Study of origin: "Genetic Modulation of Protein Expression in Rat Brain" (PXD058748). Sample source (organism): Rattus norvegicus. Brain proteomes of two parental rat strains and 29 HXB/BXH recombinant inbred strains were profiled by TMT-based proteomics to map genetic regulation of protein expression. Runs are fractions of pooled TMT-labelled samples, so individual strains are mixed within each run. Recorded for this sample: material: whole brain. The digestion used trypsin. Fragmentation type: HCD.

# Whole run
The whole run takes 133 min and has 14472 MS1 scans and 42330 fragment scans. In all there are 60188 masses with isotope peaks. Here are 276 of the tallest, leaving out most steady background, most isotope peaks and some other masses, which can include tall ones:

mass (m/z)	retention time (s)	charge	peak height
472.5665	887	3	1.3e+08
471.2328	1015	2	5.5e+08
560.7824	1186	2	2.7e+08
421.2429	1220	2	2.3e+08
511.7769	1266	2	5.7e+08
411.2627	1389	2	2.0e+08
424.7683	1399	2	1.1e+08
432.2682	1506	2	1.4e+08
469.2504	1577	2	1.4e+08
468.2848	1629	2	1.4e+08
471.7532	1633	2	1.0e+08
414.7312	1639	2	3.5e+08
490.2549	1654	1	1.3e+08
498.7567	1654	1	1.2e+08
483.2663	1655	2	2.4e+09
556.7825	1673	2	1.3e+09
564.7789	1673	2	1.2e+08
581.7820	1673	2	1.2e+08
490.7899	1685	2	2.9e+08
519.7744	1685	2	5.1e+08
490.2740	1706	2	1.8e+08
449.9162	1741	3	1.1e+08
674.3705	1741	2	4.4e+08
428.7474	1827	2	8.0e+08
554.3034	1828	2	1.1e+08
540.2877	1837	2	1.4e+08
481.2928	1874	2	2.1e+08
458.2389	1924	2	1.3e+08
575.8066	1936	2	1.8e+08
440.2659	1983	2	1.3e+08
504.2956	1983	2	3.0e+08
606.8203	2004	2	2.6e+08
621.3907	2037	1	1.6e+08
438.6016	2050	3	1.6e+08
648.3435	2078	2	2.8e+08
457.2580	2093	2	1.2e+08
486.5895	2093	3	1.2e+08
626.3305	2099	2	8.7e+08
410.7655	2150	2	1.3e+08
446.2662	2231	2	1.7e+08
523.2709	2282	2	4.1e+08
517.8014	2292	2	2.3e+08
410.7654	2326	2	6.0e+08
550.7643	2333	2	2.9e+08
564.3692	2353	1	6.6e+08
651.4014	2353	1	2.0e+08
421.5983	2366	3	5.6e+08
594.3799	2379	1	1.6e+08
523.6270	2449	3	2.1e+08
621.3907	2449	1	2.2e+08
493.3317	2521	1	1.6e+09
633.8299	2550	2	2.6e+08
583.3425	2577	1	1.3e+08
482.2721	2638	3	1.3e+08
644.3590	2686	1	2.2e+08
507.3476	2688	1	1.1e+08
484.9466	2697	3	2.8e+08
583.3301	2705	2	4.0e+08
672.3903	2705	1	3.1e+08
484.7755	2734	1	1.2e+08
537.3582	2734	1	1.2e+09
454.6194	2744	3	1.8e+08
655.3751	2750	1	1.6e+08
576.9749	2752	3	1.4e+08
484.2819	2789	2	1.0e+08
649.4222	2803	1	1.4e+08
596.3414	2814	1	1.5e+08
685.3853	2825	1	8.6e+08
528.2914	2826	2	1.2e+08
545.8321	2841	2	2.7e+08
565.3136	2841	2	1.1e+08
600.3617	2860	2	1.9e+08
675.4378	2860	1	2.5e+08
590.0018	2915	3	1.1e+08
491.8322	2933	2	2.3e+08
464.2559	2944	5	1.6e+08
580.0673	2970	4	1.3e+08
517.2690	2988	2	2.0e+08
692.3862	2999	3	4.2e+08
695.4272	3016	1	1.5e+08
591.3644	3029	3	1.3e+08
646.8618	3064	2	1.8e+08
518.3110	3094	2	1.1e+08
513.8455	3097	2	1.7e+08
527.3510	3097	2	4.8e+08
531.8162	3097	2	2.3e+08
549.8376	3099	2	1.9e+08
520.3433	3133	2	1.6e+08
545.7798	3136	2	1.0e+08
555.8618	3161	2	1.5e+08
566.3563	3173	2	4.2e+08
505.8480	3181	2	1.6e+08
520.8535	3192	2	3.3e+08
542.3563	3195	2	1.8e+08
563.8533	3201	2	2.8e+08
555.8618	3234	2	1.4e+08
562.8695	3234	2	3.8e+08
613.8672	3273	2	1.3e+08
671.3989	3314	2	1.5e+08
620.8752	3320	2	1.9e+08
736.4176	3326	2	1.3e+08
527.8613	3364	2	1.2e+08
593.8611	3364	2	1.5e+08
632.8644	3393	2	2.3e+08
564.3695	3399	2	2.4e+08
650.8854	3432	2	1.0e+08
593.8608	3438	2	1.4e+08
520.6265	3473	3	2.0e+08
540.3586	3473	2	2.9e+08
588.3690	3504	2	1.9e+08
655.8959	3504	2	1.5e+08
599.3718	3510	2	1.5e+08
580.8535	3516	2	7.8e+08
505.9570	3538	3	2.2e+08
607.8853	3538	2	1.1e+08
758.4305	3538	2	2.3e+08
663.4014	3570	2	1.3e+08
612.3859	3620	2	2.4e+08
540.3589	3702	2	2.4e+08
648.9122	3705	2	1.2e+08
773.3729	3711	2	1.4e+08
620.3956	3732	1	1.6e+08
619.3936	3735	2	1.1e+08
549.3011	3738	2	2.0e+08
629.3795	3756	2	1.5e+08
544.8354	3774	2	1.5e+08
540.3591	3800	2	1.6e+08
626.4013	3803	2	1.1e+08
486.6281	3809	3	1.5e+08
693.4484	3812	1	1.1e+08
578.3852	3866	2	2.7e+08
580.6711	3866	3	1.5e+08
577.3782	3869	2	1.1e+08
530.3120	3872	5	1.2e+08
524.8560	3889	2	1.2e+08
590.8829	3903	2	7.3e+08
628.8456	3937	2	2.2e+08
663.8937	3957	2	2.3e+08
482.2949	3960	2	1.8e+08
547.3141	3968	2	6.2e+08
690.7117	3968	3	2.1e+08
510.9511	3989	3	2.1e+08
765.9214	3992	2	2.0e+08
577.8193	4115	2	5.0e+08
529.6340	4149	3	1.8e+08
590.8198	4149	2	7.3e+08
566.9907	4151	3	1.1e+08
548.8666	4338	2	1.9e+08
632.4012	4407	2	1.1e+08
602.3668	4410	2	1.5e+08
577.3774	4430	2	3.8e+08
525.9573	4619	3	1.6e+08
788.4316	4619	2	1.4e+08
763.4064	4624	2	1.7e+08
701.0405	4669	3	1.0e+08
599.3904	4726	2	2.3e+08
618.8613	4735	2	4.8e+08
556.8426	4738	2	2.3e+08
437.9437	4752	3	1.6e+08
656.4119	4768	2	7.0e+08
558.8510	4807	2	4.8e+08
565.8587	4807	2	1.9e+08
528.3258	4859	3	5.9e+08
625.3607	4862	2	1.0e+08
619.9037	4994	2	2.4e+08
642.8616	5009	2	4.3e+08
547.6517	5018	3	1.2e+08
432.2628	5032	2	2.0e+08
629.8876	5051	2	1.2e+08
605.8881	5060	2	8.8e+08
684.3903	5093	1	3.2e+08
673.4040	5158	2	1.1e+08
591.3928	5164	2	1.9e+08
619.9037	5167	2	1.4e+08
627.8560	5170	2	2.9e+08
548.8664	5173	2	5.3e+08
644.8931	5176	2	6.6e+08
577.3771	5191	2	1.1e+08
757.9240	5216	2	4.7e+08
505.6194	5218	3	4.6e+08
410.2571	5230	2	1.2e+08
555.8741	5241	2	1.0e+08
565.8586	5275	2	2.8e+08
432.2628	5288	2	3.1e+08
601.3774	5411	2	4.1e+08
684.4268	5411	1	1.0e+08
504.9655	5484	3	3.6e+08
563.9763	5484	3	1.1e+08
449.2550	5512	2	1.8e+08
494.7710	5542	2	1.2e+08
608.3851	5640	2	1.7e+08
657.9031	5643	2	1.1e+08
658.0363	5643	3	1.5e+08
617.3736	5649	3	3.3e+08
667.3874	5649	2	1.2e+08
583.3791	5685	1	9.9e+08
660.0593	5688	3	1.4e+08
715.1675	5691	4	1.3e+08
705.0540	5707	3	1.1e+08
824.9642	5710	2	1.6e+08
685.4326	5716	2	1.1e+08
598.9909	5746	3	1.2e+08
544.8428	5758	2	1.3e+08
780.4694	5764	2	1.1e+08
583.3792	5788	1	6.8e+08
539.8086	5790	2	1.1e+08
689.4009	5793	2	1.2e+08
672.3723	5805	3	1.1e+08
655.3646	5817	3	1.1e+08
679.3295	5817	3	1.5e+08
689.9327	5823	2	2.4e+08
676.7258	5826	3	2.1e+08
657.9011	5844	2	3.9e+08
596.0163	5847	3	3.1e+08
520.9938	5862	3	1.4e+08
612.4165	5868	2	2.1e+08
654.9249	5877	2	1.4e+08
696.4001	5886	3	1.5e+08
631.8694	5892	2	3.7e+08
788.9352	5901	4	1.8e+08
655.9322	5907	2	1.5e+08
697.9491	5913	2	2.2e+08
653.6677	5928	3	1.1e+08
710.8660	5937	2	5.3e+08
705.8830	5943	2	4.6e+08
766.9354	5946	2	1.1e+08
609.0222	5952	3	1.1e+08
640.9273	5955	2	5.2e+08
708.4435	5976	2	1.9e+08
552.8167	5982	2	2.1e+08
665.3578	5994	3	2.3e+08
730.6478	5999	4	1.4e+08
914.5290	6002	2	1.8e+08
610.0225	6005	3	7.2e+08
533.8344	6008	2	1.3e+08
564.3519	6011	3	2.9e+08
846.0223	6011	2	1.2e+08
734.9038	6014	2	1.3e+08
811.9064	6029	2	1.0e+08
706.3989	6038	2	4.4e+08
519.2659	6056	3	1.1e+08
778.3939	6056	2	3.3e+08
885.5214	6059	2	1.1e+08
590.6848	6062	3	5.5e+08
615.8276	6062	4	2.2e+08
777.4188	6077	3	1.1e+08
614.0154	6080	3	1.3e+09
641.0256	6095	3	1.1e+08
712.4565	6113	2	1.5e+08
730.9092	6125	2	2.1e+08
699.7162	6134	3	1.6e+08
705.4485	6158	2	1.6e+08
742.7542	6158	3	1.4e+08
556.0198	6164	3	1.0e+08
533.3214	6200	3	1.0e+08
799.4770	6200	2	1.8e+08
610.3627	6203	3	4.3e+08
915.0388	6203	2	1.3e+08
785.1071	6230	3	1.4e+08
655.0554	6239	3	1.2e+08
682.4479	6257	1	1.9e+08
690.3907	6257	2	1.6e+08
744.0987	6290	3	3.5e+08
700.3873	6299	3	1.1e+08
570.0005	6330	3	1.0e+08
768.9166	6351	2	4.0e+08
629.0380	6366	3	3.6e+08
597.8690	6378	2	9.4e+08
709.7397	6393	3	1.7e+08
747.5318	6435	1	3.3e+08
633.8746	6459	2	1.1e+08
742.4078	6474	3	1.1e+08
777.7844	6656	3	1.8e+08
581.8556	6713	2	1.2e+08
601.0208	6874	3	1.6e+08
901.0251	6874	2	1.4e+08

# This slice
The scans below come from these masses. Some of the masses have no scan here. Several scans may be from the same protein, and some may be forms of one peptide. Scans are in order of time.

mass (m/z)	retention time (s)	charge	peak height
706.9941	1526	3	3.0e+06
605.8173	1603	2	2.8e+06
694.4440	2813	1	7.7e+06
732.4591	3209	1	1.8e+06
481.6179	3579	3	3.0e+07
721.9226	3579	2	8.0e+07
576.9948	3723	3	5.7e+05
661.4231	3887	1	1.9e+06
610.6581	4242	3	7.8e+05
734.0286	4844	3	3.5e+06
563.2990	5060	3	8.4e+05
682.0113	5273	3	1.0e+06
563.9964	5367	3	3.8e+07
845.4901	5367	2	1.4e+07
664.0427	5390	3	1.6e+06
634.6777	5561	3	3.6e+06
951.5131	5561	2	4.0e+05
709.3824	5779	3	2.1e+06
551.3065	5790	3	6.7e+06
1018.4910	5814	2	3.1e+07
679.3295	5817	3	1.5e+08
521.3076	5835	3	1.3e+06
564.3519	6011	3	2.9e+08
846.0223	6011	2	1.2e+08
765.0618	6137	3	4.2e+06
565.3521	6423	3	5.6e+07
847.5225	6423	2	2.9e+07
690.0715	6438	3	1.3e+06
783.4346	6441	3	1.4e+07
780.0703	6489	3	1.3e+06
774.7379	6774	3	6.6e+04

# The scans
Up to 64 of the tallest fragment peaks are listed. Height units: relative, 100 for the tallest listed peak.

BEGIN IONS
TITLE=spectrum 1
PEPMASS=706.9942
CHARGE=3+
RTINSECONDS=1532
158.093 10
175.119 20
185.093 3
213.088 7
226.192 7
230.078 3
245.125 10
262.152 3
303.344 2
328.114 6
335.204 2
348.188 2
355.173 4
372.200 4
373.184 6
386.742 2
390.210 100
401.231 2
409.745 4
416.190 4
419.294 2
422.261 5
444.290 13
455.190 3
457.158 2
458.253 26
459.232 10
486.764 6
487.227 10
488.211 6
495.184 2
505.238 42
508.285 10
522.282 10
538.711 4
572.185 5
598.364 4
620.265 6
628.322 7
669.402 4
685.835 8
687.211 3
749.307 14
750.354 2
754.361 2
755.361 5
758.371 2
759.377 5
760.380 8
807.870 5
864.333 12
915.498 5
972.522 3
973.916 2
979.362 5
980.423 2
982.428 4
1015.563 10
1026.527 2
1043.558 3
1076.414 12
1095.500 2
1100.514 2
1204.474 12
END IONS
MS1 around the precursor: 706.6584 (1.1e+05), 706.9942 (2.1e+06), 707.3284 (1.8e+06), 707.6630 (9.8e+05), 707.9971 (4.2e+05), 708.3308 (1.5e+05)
Call: (+304.21)-RPGANDGAPDDEDDGASR, very strong, 99%
Fragment annotation:
y1 175.12
y2 262.15
y4 390.21
y5 505.24
y6 620.27
y7 749.31
y8 864.33
y9 979.36
y10 1076.41
y10(2+) 538.71
y12 1204.47
b6 915.50
b6(2+) 458.25
b7 972.52
b7(2+) 486.76
b8 1043.56
b8(2+) 522.28
b10(2+) 628.32
b11(2+) 685.84
b12(2+) 750.35
b13(2+) 807.87
y1-NH3 158.09
y2-NH3 245.13
y4-H2O 372.20
y4-NH3 373.18
y5-H2O 487.23
y5-NH3 488.21
b3-NH3 598.36
b4-NH3 669.40
b4-NH3(2+) 335.20
b8-NH3 1026.53
a8 1015.56
internal-PD-CO 185.09
internal-PD 213.09
internal-ND 230.08
internal-PDD 328.11
internal-PGAND 455.19
internal-PDDE 457.16
internal-PDDED 572.19
internal-PDDEDD 687.21

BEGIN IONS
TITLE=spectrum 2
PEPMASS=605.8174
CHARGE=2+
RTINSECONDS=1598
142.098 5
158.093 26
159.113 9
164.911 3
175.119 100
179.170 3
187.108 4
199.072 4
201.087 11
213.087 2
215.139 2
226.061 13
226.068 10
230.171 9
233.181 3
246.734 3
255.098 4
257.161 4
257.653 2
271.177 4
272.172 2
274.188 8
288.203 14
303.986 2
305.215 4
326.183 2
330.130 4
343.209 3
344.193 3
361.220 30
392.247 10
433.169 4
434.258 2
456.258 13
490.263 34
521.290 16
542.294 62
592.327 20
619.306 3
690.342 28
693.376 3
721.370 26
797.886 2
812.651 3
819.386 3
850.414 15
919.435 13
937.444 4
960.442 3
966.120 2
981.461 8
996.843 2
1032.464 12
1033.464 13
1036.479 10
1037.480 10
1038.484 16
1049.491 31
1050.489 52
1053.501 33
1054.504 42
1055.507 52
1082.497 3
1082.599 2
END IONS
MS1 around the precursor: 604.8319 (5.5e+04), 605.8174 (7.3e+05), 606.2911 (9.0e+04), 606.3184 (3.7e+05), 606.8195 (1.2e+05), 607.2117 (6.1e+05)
Call: (+304.21)-SEAEESVR, very strong, 99%
Fragment annotation:
y1 175.12
y2 274.19
y3 361.22
y4 490.26
y5 619.31
y6 690.34
y7 819.39
b1 392.25
b2 521.29
b3 592.33
b4 721.37
b5 850.41
b6 937.44
y1-NH3 158.09
y2-NH3 257.16
y3-H2O 343.21
y3-NH3 344.19
b6-H2O 919.44
a4 693.38
internal-SV-CO 159.11
internal-SV 187.11
internal-EA 201.09
internal-EAE 330.13
intact tag 305.22

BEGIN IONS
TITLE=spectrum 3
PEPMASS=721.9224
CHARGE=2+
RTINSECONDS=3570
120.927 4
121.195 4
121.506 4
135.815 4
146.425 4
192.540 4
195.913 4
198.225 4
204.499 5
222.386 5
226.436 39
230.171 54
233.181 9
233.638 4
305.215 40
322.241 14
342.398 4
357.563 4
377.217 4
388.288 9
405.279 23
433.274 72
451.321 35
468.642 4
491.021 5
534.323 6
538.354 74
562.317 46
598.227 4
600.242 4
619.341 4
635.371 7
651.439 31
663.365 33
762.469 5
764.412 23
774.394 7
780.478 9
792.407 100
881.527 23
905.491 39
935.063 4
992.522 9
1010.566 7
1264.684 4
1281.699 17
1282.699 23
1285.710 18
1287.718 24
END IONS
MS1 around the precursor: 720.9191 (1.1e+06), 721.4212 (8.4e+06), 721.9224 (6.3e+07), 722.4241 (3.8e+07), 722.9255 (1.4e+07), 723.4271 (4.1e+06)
Call: (+304.21)-QETEISK(+304.21), very strong, 99%
Fragment annotation:
y1 451.32
y2 538.35
y3 651.44
y4 780.48
y5 881.53
y6 1010.57
b1 433.27
b2 562.32
b3 663.37
b4 792.41
b5 905.49
b6 992.52
y4-H2O 762.47
b4-H2O 774.39
a1 405.28
a2 534.32
a3 635.37
a4 764.41
intact tag 305.22

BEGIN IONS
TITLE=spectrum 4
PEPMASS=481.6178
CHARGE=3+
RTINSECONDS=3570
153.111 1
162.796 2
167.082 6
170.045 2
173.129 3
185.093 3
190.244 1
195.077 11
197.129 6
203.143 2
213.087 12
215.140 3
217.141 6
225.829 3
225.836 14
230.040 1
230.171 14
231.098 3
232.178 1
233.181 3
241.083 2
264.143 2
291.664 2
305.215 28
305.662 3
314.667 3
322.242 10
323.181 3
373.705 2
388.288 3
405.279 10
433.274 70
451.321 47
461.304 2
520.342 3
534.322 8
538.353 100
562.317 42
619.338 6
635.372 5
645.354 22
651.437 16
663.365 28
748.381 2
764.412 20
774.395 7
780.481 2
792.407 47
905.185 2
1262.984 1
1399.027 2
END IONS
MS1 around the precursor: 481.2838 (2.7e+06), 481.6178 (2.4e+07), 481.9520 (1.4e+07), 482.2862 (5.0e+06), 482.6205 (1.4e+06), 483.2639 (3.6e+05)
Same neutral mass as scan 3, at another charge and at about the same time. The peaks in common include scan 3's b1, b2, b3, b4, y1, y2, y3 and y4.
Call: (+304.21)-QETEISK(+304.21), very strong, 98%
Fragment annotation:
y1 451.32
y2 538.35
y3 651.44
y4 780.48
b1 433.27
b2 562.32
b3 663.37
b4 792.41
y2-H2O 520.34
b3-H2O 645.35
b4-H2O 774.40
a1 405.28
a2 534.32
a3 635.37
a4 764.41
internal-ET-H2O 213.09
internal-ET 231.10
intact tag 305.22

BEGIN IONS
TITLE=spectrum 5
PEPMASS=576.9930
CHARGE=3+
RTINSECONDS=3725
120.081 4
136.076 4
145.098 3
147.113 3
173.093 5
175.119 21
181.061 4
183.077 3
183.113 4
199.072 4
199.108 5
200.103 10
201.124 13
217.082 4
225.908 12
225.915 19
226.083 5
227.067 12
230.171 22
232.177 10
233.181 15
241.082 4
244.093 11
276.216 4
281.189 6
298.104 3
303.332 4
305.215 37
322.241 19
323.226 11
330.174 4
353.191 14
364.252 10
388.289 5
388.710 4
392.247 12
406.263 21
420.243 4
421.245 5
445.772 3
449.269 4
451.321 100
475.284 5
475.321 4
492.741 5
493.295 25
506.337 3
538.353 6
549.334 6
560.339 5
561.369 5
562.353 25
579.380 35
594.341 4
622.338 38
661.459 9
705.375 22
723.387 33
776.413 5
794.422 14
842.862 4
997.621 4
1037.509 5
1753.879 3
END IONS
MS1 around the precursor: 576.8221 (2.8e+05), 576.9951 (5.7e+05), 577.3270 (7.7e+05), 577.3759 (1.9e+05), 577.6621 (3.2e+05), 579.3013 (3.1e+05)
Call: (+304.21)-TSETAQDIQK(+304.21), very strong, 99%
Fragment annotation:
y1 451.32
y2 579.38
b1 406.26
b2 493.30
b3 622.34
b4 723.39
b5 794.42
b7 1037.51
y2-H2O 561.37
y2-NH3 562.35
b2-H2O 475.28
b4-H2O 705.38
b5-H2O 776.41
a3 594.34
internal-TA-CO 145.10
internal-TA 173.09
internal-SE-H2O 199.07
internal-AQ 200.10
internal-SE 217.08
internal-QD 244.09
intact tag 305.22

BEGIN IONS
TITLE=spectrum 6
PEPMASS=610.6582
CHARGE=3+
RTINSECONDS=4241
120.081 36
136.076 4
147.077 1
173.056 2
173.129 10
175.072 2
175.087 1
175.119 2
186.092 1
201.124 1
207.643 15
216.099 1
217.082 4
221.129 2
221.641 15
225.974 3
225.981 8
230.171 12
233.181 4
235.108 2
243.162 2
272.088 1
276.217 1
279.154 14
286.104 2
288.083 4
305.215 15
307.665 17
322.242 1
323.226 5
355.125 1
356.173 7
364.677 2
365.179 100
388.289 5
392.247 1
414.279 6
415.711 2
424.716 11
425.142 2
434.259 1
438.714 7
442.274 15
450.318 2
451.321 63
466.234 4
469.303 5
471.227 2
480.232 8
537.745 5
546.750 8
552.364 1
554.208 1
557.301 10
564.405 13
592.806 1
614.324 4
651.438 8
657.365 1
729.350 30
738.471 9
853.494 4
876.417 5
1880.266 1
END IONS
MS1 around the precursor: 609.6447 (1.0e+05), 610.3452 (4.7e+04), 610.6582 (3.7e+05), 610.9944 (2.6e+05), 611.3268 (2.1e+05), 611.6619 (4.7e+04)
Call: (+304.21)-HDGDFTDSSLK(+304.21), very strong, 99%
Fragment annotation:
y1 451.32
y2 564.41
y3 651.44
y4 738.47
y5 853.49
b1 442.27
b1(2+) 221.64
b2 557.30
b2(2+) 279.15
b3 614.32
b3(2+) 307.67
b4 729.35
b4(2+) 365.18
b5 876.42
b5(2+) 438.71
b7(2+) 546.75
b4-H2O(2+) 356.17
b6-H2O(2+) 480.23
b7-H2O(2+) 537.75
a1 414.28
internal-SS-CO 147.08
internal-DG 173.06
internal-SL-CO 173.13
internal-SS 175.07
internal-SL 201.12
internal-TD 217.08
internal-DGD 288.08
imm. F 120.08
intact tag 305.22

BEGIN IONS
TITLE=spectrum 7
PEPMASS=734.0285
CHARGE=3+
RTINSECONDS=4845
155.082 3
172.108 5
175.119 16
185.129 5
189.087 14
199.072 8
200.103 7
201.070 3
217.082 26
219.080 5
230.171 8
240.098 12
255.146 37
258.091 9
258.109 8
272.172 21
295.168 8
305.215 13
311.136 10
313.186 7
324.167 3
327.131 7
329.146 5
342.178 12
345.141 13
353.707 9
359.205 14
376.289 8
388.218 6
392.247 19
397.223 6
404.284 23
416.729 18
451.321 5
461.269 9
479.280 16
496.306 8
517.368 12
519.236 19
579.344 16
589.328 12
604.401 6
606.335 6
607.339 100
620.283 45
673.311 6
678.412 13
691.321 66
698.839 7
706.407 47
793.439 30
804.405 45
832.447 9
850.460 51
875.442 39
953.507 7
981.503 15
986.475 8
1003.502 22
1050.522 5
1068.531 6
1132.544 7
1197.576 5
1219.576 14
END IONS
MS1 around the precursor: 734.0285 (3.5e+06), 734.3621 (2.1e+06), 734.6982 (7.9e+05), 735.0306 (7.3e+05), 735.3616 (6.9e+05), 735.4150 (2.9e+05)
Call: (+304.21)-SSQVSGMSEQALATC(+57.02)SPR, very strong, 99%
Fragment annotation:
y1 175.12
y2 272.17
y3 359.21
y4 519.24
y5 620.28
y6 691.32
y7 804.41
y8 875.44
y9 1003.50
y10 1132.54
y11 1219.58
b1 392.25
b2 479.28
b3 607.34
b4 706.41
b5 793.44
b6 850.46
b7 981.50
b8 1068.53
b9 1197.58
y2-NH3 255.15
y3-NH3 342.18
y6-H2O 673.31
y9-NH3 986.48
b2-H2O 461.27
b3-H2O 589.33
b6-H2O 832.45
b8-H2O 1050.52
a3 579.34
a4 678.41
a7 953.51
internal-QA-CO 172.11
internal-AL 185.13
internal-SE-CO 189.09
internal-SE-H2O 199.07
internal-QA 200.10
internal-MS-H2O 201.07
internal-SE 217.08
internal-MS 219.08
internal-EQ-H2O 240.10
internal-EQ 258.11
internal-EQA-H2O 311.14
internal-QAL 313.19
internal-SEQ-H2O 327.13
internal-EQA 329.15
internal-SEQ 345.14
intact tag 305.22

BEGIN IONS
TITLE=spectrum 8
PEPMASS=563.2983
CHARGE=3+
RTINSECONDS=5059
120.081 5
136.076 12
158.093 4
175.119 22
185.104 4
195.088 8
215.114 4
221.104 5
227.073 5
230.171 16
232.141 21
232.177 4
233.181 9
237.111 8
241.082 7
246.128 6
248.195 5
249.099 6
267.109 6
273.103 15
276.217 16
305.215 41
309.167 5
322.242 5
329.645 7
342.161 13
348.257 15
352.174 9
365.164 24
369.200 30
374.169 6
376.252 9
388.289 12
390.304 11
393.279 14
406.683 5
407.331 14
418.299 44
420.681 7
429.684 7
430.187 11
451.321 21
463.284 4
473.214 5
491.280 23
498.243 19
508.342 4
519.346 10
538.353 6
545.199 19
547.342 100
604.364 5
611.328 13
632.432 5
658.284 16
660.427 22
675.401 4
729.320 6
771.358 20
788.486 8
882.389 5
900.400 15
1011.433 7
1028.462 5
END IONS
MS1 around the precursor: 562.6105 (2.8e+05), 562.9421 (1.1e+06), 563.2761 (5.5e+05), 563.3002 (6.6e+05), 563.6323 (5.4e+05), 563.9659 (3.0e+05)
Call: (+304.21)-LELQEC(+57.02)LEHGR, very strong, 99%
Fragment annotation:
y1 175.12
y2 232.14
y3 369.20
y3(2+) 185.10
y4 498.24
y5 611.33
y6 771.36
y7 900.40
y8 1028.46
b1 418.30
b2 547.34
b3 660.43
b4 788.49
y1-NH3 158.09
y2-NH3 215.11
y3-NH3 352.17
y7-H2O 882.39
y8-NH3 1011.43
a1 390.30
a2 519.35
a3 632.43
internal-HG 195.09
internal-EH-H2O 249.10
internal-EH 267.11
intact tag 305.22

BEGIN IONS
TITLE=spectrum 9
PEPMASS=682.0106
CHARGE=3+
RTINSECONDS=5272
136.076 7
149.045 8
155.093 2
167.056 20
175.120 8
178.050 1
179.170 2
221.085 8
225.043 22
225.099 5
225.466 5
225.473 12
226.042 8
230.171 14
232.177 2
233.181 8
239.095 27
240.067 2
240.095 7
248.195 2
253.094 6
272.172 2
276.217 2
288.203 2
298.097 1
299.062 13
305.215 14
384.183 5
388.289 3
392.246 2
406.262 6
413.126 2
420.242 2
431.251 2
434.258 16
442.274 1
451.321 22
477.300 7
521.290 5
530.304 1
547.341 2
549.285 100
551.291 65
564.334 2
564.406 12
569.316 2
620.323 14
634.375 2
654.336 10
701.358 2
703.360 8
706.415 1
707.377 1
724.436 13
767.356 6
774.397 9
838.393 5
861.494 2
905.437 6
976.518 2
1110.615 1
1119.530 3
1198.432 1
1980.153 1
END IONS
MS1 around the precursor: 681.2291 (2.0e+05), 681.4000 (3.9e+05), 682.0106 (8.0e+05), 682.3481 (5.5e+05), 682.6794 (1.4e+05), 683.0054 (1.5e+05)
Call: (+304.21)-EDAM(+15.99)AMVDHC(+57.02)LK(+304.21), very strong, 99%
Fragment annotation:
y1 451.32
y2 564.41
y3 724.44
y4 861.49
y4(2+) 431.25
y5 976.52
b1 434.26
b2 549.29
b3 620.32
b4 767.36
b5 838.39
b4-CH4SO 703.36
b5-CH4SO 774.40
b6-CH4SO 905.44
b8-CH4SO 1119.53
a1 406.26
a2 521.29
internal-DHC(+57.02) 413.13
intact tag 305.22

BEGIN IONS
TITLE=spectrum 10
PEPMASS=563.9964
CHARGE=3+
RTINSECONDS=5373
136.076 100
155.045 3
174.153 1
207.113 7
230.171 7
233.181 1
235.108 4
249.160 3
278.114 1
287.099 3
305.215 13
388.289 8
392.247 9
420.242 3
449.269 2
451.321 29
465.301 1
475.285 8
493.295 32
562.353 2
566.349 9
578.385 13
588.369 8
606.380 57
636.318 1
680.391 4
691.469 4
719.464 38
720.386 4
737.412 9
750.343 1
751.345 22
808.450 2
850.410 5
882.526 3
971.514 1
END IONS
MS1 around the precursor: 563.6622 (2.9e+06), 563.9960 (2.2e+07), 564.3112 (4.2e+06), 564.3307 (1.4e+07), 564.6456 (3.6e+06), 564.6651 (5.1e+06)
Call: (+304.21)-STILYAGNDK(+304.21), very strong, 99%
Fragment annotation:
y1 451.32
y2 566.35
y3 680.39
y4 737.41
y5 808.45
y6 971.51
b1 392.25
b2 493.30
b3 606.38
b4 719.46
b5 882.53
y4-NH3 720.39
b2-H2O 475.29
b3-H2O 588.37
a2 465.30
a3 578.39
a4 691.47
internal-YA-CO 207.11
internal-YA 235.11
internal-GND 287.10
imm. Y 136.08
intact tag 305.22

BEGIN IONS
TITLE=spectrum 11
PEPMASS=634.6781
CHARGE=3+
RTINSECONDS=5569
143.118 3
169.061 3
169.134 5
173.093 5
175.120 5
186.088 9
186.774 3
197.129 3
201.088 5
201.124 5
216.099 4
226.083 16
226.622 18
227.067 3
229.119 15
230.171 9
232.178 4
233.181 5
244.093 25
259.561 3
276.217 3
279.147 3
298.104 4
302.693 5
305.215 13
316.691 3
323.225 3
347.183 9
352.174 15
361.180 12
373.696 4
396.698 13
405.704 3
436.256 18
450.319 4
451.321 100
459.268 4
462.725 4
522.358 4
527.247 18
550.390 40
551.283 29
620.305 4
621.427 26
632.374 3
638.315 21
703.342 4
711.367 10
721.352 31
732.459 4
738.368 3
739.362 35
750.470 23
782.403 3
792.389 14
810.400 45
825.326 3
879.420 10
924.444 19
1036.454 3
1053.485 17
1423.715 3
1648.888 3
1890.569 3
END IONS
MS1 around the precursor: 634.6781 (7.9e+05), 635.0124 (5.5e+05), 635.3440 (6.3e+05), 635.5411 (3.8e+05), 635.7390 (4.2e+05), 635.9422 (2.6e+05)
Call: (+304.21)-MDSTANEVEAVK(+304.21), very strong, 99%
Fragment annotation:
y1 451.32
y2 550.39
y3 621.43
y4 750.47
b1 436.26
b2 551.28
b3 638.32
b4 739.36
b5 810.40
b6 924.44
b7 1053.49
y4-H2O 732.46
b3-H2O 620.31
b4-H2O 721.35
b5-H2O 792.39
b7-NH3 1036.45
a4 711.37
a5 782.40
internal-TA 173.09
internal-AN 186.09
internal-EA 201.09
internal-EV-CO 201.12
internal-NE-CO 216.10
internal-NE-H2O 226.08
internal-EV 229.12
internal-NE 244.09
intact tag 305.22

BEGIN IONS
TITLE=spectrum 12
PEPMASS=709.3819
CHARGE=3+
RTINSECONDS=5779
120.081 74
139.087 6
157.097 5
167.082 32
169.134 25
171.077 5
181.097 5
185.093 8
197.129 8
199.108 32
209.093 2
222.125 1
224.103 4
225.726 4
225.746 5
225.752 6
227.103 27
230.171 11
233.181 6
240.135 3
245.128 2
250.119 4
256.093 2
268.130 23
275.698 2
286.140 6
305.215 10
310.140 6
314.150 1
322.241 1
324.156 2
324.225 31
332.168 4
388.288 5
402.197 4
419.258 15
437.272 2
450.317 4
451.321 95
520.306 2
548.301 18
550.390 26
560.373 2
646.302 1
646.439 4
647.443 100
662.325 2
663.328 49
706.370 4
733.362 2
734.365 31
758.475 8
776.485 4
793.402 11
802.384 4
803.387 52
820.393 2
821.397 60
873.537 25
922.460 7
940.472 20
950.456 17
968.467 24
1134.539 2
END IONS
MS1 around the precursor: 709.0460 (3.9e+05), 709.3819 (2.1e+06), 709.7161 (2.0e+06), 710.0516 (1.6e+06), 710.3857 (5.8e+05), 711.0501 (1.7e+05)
Call: (+304.21)-NEDASFPSTPEPVK(+304.21), very strong, 99%
Fragment annotation:
y1 451.32
y2 550.39
y2(2+) 275.70
y3 647.44
y3(2+) 324.23
y4 776.49
y5 873.54
y5(2+) 437.27
b1 419.26
b2 548.30
b3 663.33
b4 734.37
b5 821.40
b6 968.47
y4-H2O 758.48
b3-NH3 646.30
b5-H2O 803.39
b6-H2O 950.46
b8-H2O 1134.54
a2 520.31
a4 706.37
a5 793.40
a6 940.47
internal-PS-CO 157.10
internal-PS-H2O 167.08
internal-PV-CO 169.13
internal-TP-H2O 181.10
internal-PS 185.09
internal-PV 197.13
internal-TP 199.11
internal-PE-H2O 209.09
internal-PE 227.10
internal-FP 245.13
internal-PST-H2O 268.13
internal-PST 286.14
internal-PEP 324.16
imm. F 120.08
intact tag 305.22

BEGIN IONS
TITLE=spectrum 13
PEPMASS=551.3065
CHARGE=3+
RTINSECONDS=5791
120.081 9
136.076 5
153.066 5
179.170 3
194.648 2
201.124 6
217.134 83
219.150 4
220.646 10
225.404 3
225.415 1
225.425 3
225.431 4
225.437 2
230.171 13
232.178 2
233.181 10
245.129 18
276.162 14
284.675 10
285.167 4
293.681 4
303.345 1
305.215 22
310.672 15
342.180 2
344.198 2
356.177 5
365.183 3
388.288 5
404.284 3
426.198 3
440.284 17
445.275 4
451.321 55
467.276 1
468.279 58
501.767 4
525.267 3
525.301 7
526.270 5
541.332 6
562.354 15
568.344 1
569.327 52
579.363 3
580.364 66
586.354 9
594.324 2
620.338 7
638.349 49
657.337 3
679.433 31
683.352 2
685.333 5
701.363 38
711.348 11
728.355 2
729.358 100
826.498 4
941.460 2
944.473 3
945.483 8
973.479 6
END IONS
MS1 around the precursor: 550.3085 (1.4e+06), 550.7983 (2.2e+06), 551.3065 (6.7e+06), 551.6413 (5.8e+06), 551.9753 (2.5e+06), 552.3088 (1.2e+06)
Call: (+304.21)-YTC(+57.02)PFVEK(+304.21), very strong, 99%
Fragment annotation:
y1 451.32
y2 580.36
y3 679.43
y4 826.50
b1 468.28
b2 569.33
b3 729.36
b5 973.48
y2-H2O 562.35
b3-H2O 711.35
a1 440.28
a2 541.33
a3 701.36
a5 945.48
internal-PF-CO 217.13
internal-PF 245.13
internal-PFV 344.20
imm. F 120.08
imm. Y 136.08
intact tag 305.22

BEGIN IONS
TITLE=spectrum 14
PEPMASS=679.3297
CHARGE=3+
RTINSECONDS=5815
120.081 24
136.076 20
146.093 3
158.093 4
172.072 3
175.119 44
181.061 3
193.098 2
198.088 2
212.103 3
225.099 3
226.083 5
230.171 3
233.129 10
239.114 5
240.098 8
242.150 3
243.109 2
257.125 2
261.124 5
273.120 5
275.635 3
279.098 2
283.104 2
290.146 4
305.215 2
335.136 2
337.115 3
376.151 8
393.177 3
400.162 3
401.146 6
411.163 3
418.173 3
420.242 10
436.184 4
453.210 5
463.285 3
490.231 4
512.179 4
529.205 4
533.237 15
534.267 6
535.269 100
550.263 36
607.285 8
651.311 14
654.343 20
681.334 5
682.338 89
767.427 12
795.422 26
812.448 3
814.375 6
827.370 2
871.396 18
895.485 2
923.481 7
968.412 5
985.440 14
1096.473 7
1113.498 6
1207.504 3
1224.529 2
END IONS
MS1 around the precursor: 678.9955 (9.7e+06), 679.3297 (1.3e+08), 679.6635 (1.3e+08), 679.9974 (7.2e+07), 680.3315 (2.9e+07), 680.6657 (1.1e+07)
Call: (+304.21)-DDFLQQNGYTPYDR, very strong, 99%
Fragment annotation:
y1 175.12
y2 290.15
y3 453.21
y4 550.26
y4(2+) 275.64
y5 651.31
y6 814.38
y7 871.40
y8 985.44
y9 1113.50
b1 420.24
b2 535.27
b3 682.34
b4 795.42
b5 923.48
y1-NH3 158.09
y2-NH3 273.12
y3-NH3 436.18
y4-NH3 533.24
y8-NH3 968.41
y9-NH3 1096.47
y10-NH3 1224.53
a3 654.34
a4 767.43
a5 895.49
internal-NG 172.07
internal-PY-CO 233.13
internal-LQ 242.15
internal-QN 243.11
internal-QQ 257.13
internal-PY 261.12
internal-YD 279.10
internal-NGY 335.14
internal-PYD 376.15
imm. F 120.08
imm. Y 136.08
intact tag 305.22

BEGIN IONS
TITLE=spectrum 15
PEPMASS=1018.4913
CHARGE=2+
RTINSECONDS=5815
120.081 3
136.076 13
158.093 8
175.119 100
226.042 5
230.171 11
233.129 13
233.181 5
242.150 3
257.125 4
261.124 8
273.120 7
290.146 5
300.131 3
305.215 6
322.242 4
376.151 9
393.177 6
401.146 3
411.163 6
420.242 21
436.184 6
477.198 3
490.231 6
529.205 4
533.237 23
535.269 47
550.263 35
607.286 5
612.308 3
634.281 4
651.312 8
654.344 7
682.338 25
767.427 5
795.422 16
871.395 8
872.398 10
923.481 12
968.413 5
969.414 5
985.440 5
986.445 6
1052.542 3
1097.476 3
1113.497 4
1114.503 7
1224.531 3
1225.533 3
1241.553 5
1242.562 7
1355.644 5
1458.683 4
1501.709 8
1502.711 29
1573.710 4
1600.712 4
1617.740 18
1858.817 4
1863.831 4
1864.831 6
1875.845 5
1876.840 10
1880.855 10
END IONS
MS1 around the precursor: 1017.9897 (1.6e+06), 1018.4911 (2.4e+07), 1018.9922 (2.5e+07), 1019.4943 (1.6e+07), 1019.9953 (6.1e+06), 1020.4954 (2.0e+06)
The same neutral mass as scan 14, at another charge and at about the same time. The peaks in common include scan 14's b5, y1, y2, y4, y5, y7, y8 and y9.
Call: (+304.21)-DDFLQQNGYTPYDR, very strong, 99%
Fragment annotation:
y1 175.12
y2 290.15
y4 550.26
y5 651.31
y7 871.40
y8 985.44
y9 1113.50
y10 1241.55
y12 1501.71
b1 420.24
b2 535.27
b3 682.34
b4 795.42
b5 923.48
y1-NH3 158.09
y2-NH3 273.12
y3-NH3 436.18
y4-NH3 533.24
y5-NH3 634.28
y8-NH3 968.41
y10-NH3 1224.53
a3 654.34
a4 767.43
internal-PY-CO 233.13
internal-LQ 242.15
internal-QQ 257.13
internal-PY 261.12
internal-QNG 300.13
internal-PYD 376.15
internal-TPYD 477.20
imm. F 120.08
imm. Y 136.08
intact tag 305.22
y8-NH3+i 969.41
y10-NH3+i 1225.53
y10+i 1242.56

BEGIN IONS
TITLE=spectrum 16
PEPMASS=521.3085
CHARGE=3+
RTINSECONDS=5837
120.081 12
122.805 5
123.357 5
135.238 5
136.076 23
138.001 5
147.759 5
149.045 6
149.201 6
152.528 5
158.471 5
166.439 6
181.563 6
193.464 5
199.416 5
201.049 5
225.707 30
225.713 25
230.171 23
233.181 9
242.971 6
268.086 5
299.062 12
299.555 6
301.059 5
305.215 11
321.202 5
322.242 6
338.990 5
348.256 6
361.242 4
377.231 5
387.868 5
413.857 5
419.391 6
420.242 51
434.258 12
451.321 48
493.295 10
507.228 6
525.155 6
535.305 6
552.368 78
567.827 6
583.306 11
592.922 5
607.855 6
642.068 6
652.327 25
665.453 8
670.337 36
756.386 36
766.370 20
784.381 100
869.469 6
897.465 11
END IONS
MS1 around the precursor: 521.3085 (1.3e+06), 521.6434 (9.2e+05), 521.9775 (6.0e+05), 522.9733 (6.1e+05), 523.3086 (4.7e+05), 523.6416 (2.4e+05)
Call: (+304.21)-DYSNLITK(+304.21), very strong, 99%
Fragment annotation:
y1 451.32
y2 552.37
y3 665.45
b1 420.24
b2 583.31
b3 670.34
b4 784.38
b5 897.47
b3-H2O 652.33
b4-H2O 766.37
a4 756.39
a5 869.47
imm. Y 136.08
intact tag 305.22

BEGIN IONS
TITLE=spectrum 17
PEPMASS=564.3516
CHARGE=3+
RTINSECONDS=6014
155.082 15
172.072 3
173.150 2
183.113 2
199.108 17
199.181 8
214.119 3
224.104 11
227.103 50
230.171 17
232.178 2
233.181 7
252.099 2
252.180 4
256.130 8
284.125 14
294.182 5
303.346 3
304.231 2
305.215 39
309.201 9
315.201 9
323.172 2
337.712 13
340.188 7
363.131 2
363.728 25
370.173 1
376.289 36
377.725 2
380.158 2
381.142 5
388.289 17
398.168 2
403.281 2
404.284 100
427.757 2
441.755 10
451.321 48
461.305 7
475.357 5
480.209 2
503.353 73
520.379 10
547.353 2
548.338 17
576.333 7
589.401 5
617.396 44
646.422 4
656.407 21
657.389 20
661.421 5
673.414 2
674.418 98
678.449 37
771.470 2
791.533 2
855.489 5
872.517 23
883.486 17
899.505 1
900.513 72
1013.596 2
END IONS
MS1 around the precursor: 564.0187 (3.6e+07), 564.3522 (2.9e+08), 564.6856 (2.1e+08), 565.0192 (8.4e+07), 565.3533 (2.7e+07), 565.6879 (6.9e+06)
Call: (+304.21)-VVNGPEILNK(+304.21), very strong, 99%
Fragment annotation:
y1 451.32
y3 678.45
y4 791.53
b1 404.28
b2 503.35
b3 617.40
b4 674.42
b5 771.47
b6 900.51
b7 1013.60
y2-H2O 547.35
y2-NH3 548.34
y3-NH3 661.42
b4-H2O 656.41
b4-NH3 657.39
b6-NH3 883.49
a1 376.29
a2 475.36
a3 589.40
a4 646.42
a6 872.52
internal-GP 155.08
internal-NG 172.07
internal-PE-CO 199.11
internal-VN 214.12
internal-PE 227.10
internal-GPE 284.13
internal-PEI 340.19
internal-NGPE 398.17
intact tag 305.22

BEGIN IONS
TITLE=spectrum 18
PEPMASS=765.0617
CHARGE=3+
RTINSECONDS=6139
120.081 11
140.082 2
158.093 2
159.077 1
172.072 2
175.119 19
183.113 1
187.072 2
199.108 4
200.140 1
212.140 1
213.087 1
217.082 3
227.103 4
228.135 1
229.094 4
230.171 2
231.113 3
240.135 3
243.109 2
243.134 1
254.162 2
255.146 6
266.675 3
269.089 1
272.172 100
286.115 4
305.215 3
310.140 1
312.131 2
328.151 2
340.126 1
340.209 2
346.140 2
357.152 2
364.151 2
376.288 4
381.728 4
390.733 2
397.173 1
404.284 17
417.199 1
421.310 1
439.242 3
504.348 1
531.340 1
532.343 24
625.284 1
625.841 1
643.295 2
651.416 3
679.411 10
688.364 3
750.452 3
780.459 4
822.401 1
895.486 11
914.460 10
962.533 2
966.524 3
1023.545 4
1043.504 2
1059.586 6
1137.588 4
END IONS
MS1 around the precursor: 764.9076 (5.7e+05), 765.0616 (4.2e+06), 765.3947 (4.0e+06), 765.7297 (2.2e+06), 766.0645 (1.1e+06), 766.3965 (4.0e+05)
Call: (+304.21)-VQFTDAGNLEPETSLDPR, very strong, 99%
Fragment annotation:
y1 175.12
y2 272.17
y6 688.36
y8 914.46
y9 1043.50
b1 404.28
b2 532.34
b3 679.41
b4 780.46
b5 895.49
b6 966.52
b7 1023.55
b8 1137.59
y1-NH3 158.09
y2-H2O 254.16
y2-NH3 255.15
a1 376.29
a2 504.35
a3 651.42
internal-DA-CO 159.08
internal-GN 172.07
internal-DA 187.07
internal-EP-CO 199.11
internal-NL-CO 200.14
internal-DP 213.09
internal-TD 217.08
internal-EP 227.10
internal-NL 228.14
internal-AGN 243.11
internal-LE 243.13
internal-PET-H2O 310.14
internal-PET 328.15
internal-FTD-H2O 346.14
internal-FTD 364.15
internal-TSLD 417.20
internal-PETSLD 643.30
imm. F 120.08
intact tag 305.22

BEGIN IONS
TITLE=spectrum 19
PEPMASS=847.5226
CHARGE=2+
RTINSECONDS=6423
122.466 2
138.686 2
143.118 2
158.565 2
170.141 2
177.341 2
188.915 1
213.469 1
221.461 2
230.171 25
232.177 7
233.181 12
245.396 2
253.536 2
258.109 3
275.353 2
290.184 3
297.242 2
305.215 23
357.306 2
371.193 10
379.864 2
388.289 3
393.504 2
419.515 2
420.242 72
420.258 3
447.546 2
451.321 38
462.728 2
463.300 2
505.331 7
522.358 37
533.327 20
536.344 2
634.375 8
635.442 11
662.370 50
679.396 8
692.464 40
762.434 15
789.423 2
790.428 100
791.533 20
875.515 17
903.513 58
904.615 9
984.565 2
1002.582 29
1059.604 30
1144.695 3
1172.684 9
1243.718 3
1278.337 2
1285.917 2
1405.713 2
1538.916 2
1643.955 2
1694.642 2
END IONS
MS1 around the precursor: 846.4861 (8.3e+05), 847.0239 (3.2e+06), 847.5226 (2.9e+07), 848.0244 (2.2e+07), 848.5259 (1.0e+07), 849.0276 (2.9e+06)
Call: (+304.21)-DLEQLVGIAK(+304.21), very strong, 99%
Fragment annotation:
y1 451.32
y2 522.36
y3 635.44
y4 692.46
y5 791.53
y6 904.62
b1 420.24
b2 533.33
b3 662.37
b4 790.43
b5 903.51
b6 1002.58
b7 1059.60
b8 1172.68
b9 1243.72
y8-NH3 1144.70
b6-H2O 984.57
a2 505.33
a3 634.38
a4 762.43
a5 875.52
internal-EQ 258.11
internal-LEQ 371.19
intact tag 305.22

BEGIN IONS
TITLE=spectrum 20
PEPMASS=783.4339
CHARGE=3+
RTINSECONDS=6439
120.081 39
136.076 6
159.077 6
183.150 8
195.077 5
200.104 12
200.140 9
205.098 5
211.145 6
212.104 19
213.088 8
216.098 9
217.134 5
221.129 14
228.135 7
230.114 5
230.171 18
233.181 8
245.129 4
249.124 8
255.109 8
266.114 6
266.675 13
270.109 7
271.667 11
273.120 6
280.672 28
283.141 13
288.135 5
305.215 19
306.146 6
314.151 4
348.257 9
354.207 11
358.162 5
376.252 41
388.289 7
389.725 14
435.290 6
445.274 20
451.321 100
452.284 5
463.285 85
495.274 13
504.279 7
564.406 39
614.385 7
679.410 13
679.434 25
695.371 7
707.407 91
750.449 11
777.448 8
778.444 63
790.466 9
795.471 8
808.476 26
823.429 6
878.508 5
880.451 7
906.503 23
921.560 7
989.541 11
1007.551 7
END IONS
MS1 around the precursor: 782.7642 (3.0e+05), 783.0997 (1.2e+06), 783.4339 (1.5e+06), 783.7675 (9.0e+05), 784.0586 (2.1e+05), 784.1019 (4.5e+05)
Call: (+304.21)-FQDQGPDGVLPLYYK(+304.21), very strong, 99%
Fragment annotation:
y1 451.32
y2 614.39
y3 777.45
b1 452.28
b3 695.37
b4 823.43
b5 880.45
imm. F 120.08
imm. Y 136.08
intact tag 305.22

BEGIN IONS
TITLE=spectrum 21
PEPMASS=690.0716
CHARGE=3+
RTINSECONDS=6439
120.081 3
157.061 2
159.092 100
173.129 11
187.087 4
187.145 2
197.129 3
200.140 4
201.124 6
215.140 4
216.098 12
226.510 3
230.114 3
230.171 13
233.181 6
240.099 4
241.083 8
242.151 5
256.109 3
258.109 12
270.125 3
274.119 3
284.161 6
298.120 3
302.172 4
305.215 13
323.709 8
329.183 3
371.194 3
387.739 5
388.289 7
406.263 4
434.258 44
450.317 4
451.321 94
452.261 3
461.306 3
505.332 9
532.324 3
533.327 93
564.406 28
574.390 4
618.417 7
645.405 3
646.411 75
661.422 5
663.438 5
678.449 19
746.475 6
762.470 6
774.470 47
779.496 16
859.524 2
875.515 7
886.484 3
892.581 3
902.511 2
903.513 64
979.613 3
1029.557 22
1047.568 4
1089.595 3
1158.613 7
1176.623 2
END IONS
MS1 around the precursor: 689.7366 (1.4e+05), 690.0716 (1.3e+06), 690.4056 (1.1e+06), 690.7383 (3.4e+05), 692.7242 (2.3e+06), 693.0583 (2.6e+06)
Call: (+304.21)-EVIQEWSLTNIK(+304.21), very strong, 99%
Fragment annotation:
y1 451.32
y2 564.41
y3 678.45
y4 779.50
y5 892.58
y6 979.61
b1 434.26
b2 533.33
b3 646.41
b4 774.47
b5 903.51
b6 1089.60
b7 1176.62
y3-NH3 661.42
y4-NH3 762.47
b5-NH3 886.48
b7-H2O 1158.61
a1 406.26
a2 505.33
a3 618.42
a4 746.48
a5 875.52
internal-SL-CO 173.13
internal-LT-CO 187.15
internal-LT-H2O 197.13
internal-SL 201.12
internal-LT 215.14
internal-TN 216.10
internal-QE-CO 230.11
internal-QE-H2O 240.10
internal-IQ 242.15
internal-WS-H2O 256.11
internal-QE 258.11
internal-WS 274.12
internal-SLT-H2O 284.16
internal-SLT 302.17
internal-LTN 329.18
internal-IQE 371.19
imm. W 159.09
intact tag 305.22

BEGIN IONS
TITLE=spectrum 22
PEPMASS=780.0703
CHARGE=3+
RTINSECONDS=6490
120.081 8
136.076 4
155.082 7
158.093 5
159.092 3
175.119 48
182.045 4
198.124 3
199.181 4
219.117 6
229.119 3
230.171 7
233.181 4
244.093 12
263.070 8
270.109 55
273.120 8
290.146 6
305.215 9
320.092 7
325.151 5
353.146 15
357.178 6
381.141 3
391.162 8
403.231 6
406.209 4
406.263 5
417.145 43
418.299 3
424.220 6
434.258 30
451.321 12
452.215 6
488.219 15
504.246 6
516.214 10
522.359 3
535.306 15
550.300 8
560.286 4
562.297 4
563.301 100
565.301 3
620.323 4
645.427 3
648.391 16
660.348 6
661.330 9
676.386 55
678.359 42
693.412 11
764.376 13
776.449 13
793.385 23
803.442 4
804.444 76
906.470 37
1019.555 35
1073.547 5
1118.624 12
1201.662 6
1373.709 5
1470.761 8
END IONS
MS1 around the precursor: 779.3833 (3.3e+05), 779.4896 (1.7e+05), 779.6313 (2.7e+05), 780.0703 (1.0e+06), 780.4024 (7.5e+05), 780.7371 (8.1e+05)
Call: (+304.21)-EEIQPGDM(+15.99)VIIDQFIDR, very strong, 99%
Fragment annotation:
y1 175.12
y2 290.15
y3 403.23
y4 550.30
y5 678.36
y6 793.39
y7 906.47
y8 1019.56
y9 1118.62
b1 434.26
b2 563.30
b3 676.39
b4 804.44
b7 1073.55
y1-NH3 158.09
y2-NH3 273.12
y5-H2O 660.35
y5-NH3 661.33
y10-CH4SO 1201.66
y12-CH4SO 1373.71
y13-CH4SO 1470.76
a1 406.26
a2 535.31
a3 648.39
a4 776.45
internal-PG 155.08
internal-ID 229.12
internal-DQ 244.09
internal-DM(+15.99) 263.07
internal-PGD 270.11
internal-GDM(+15.99) 320.09
internal-IDQ 357.18
internal-DQF 391.16
internal-PGDM(+15.99) 417.15
internal-IDQF 504.25
internal-PGDM(+15.99)V 516.21
imm. F 120.08
intact tag 305.22

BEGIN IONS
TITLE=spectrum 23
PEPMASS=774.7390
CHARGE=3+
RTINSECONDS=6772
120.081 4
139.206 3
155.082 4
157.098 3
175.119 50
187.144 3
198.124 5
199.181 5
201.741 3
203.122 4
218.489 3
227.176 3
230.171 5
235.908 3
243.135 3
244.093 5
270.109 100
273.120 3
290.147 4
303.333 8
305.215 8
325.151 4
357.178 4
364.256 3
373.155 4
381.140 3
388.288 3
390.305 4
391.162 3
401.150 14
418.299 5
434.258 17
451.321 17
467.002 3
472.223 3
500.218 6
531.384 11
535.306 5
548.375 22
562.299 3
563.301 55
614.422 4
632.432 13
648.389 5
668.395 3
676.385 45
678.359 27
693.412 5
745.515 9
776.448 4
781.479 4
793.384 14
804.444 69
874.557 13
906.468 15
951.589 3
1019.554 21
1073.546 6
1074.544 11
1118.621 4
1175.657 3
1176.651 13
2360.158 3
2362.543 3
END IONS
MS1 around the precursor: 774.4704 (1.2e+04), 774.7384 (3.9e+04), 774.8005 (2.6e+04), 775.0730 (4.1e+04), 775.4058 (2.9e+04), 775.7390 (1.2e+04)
Against scan 22, this peptide measures about 15.99 Da lighter. Recurring here: that scan's b7, y1, y2, y5, y6, y7, y8 and y9.
Call: (+304.21)-EEIQPGDMVIIDQFIDR, very strong, 99%
Fragment annotation:
y1 175.12
y2 290.15
y5 678.36
y6 793.38
y7 906.47
y8 1019.55
y9 1118.62
b1 434.26
b2 563.30
b3 676.39
b4 804.44
b7 1073.55
y2-NH3 273.12
a2 535.31
a3 648.39
a4 776.45
internal-PG 155.08
internal-II-CO 199.18
internal-II 227.18
internal-EI 243.14
internal-DQ 244.09
internal-PGD 270.11
internal-IDQ 357.18
internal-DQF 391.16
internal-PGDM 401.15
internal-PGDMV 500.22
imm. F 120.08
intact tag 305.22
Another precursor seems to contribute: (+304.21)-IITLEEGDLILTGTPK(+304.21) (3+), giving y1 451.32, b2 531.38, y2 548.38, b3 632.43, b4 745.52, b5 874.56, b8 1175.66

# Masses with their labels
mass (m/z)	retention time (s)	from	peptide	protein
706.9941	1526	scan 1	(+304.21)-RPGANDGAPDDEDDGASR	Slc8a2
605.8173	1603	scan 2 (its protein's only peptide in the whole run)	(+304.21)-SEAEESVR	Bod1l1 (rests on one peptide)
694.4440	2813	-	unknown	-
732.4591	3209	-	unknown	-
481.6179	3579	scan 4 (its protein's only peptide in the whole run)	(+304.21)-QETEISK(+304.21)	Necap1 (rests on one peptide)
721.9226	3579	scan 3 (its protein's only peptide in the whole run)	(+304.21)-QETEISK(+304.21)	Necap1 (rests on one peptide)
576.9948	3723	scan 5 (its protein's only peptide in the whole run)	(+304.21)-TSETAQDIQK(+304.21)	Plekhg1 (rests on one peptide)
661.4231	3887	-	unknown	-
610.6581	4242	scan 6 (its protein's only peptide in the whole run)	(+304.21)-HDGDFTDSSLK(+304.21)	Arap2 (rests on one peptide)
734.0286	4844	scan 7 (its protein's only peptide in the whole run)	(+304.21)-SSQVSGMSEQALATC(+57.02)SPR	Uso1 (rests on one peptide)
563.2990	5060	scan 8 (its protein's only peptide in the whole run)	(+304.21)-LELQEC(+57.02)LEHGR	Dnmt3a (rests on one peptide)
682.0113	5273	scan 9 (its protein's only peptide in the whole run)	(+304.21)-EDAM(+15.99)AMVDHC(+57.02)LK(+304.21)	Matr3 (rests on one peptide)
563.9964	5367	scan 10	(+304.21)-STILYAGNDK(+304.21)	Ntm (or a close relative)
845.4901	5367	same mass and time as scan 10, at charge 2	(+304.21)-STILYAGNDK(+304.21)	Ntm (or a close relative)
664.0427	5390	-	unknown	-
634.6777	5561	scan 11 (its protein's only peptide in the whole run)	(+304.21)-MDSTANEVEAVK(+304.21)	P4hb (rests on one peptide)
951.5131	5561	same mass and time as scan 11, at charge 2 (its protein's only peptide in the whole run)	(+304.21)-MDSTANEVEAVK(+304.21)	P4hb (rests on one peptide)
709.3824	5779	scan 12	(+304.21)-NEDASFPSTPEPVK(+304.21)	Rtn4
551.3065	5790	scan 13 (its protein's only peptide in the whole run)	(+304.21)-YTC(+57.02)PFVEK(+304.21)	Pitpnm1 (rests on one peptide)
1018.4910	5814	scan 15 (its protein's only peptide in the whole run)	(+304.21)-DDFLQQNGYTPYDR	Atp6v1a (rests on one peptide)
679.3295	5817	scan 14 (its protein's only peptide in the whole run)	(+304.21)-DDFLQQNGYTPYDR	Atp6v1a (rests on one peptide)
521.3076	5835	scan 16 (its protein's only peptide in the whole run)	(+304.21)-DYSNLITK(+304.21)	Pld2 (rests on one peptide)
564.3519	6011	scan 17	(+304.21)-VVNGPEILNK(+304.21)	Nsf
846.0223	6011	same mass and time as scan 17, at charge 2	(+304.21)-VVNGPEILNK(+304.21)	Nsf
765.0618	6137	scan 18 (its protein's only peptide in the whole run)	(+304.21)-VQFTDAGNLEPETSLDPR	Zw10 (rests on one peptide)
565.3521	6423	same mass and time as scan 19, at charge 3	(+304.21)-DLEQLVGIAK(+304.21)	Slc8a2
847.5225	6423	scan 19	(+304.21)-DLEQLVGIAK(+304.21)	Slc8a2
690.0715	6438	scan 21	(+304.21)-EVIQEWSLTNIK(+304.21)	Tln1
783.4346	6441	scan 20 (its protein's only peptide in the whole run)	(+304.21)-FQDQGPDGVLPLYYK(+304.21)	Hlcs (rests on one peptide)
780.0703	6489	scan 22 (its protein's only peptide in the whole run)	(+304.21)-EEIQPGDM(+15.99)VIIDQFIDR	Mtap (rests on one peptide)
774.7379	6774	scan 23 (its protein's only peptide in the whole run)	(+304.21)-EEIQPGDMVIIDQFIDR	Mtap (rests on one peptide)

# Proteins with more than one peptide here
- Scans 1 and 19: 2 peptides of Sodium/calcium exchanger 2 (Slc8a2, P48768). These scans cover residues 330-339 and 378-395 of its 921 residues.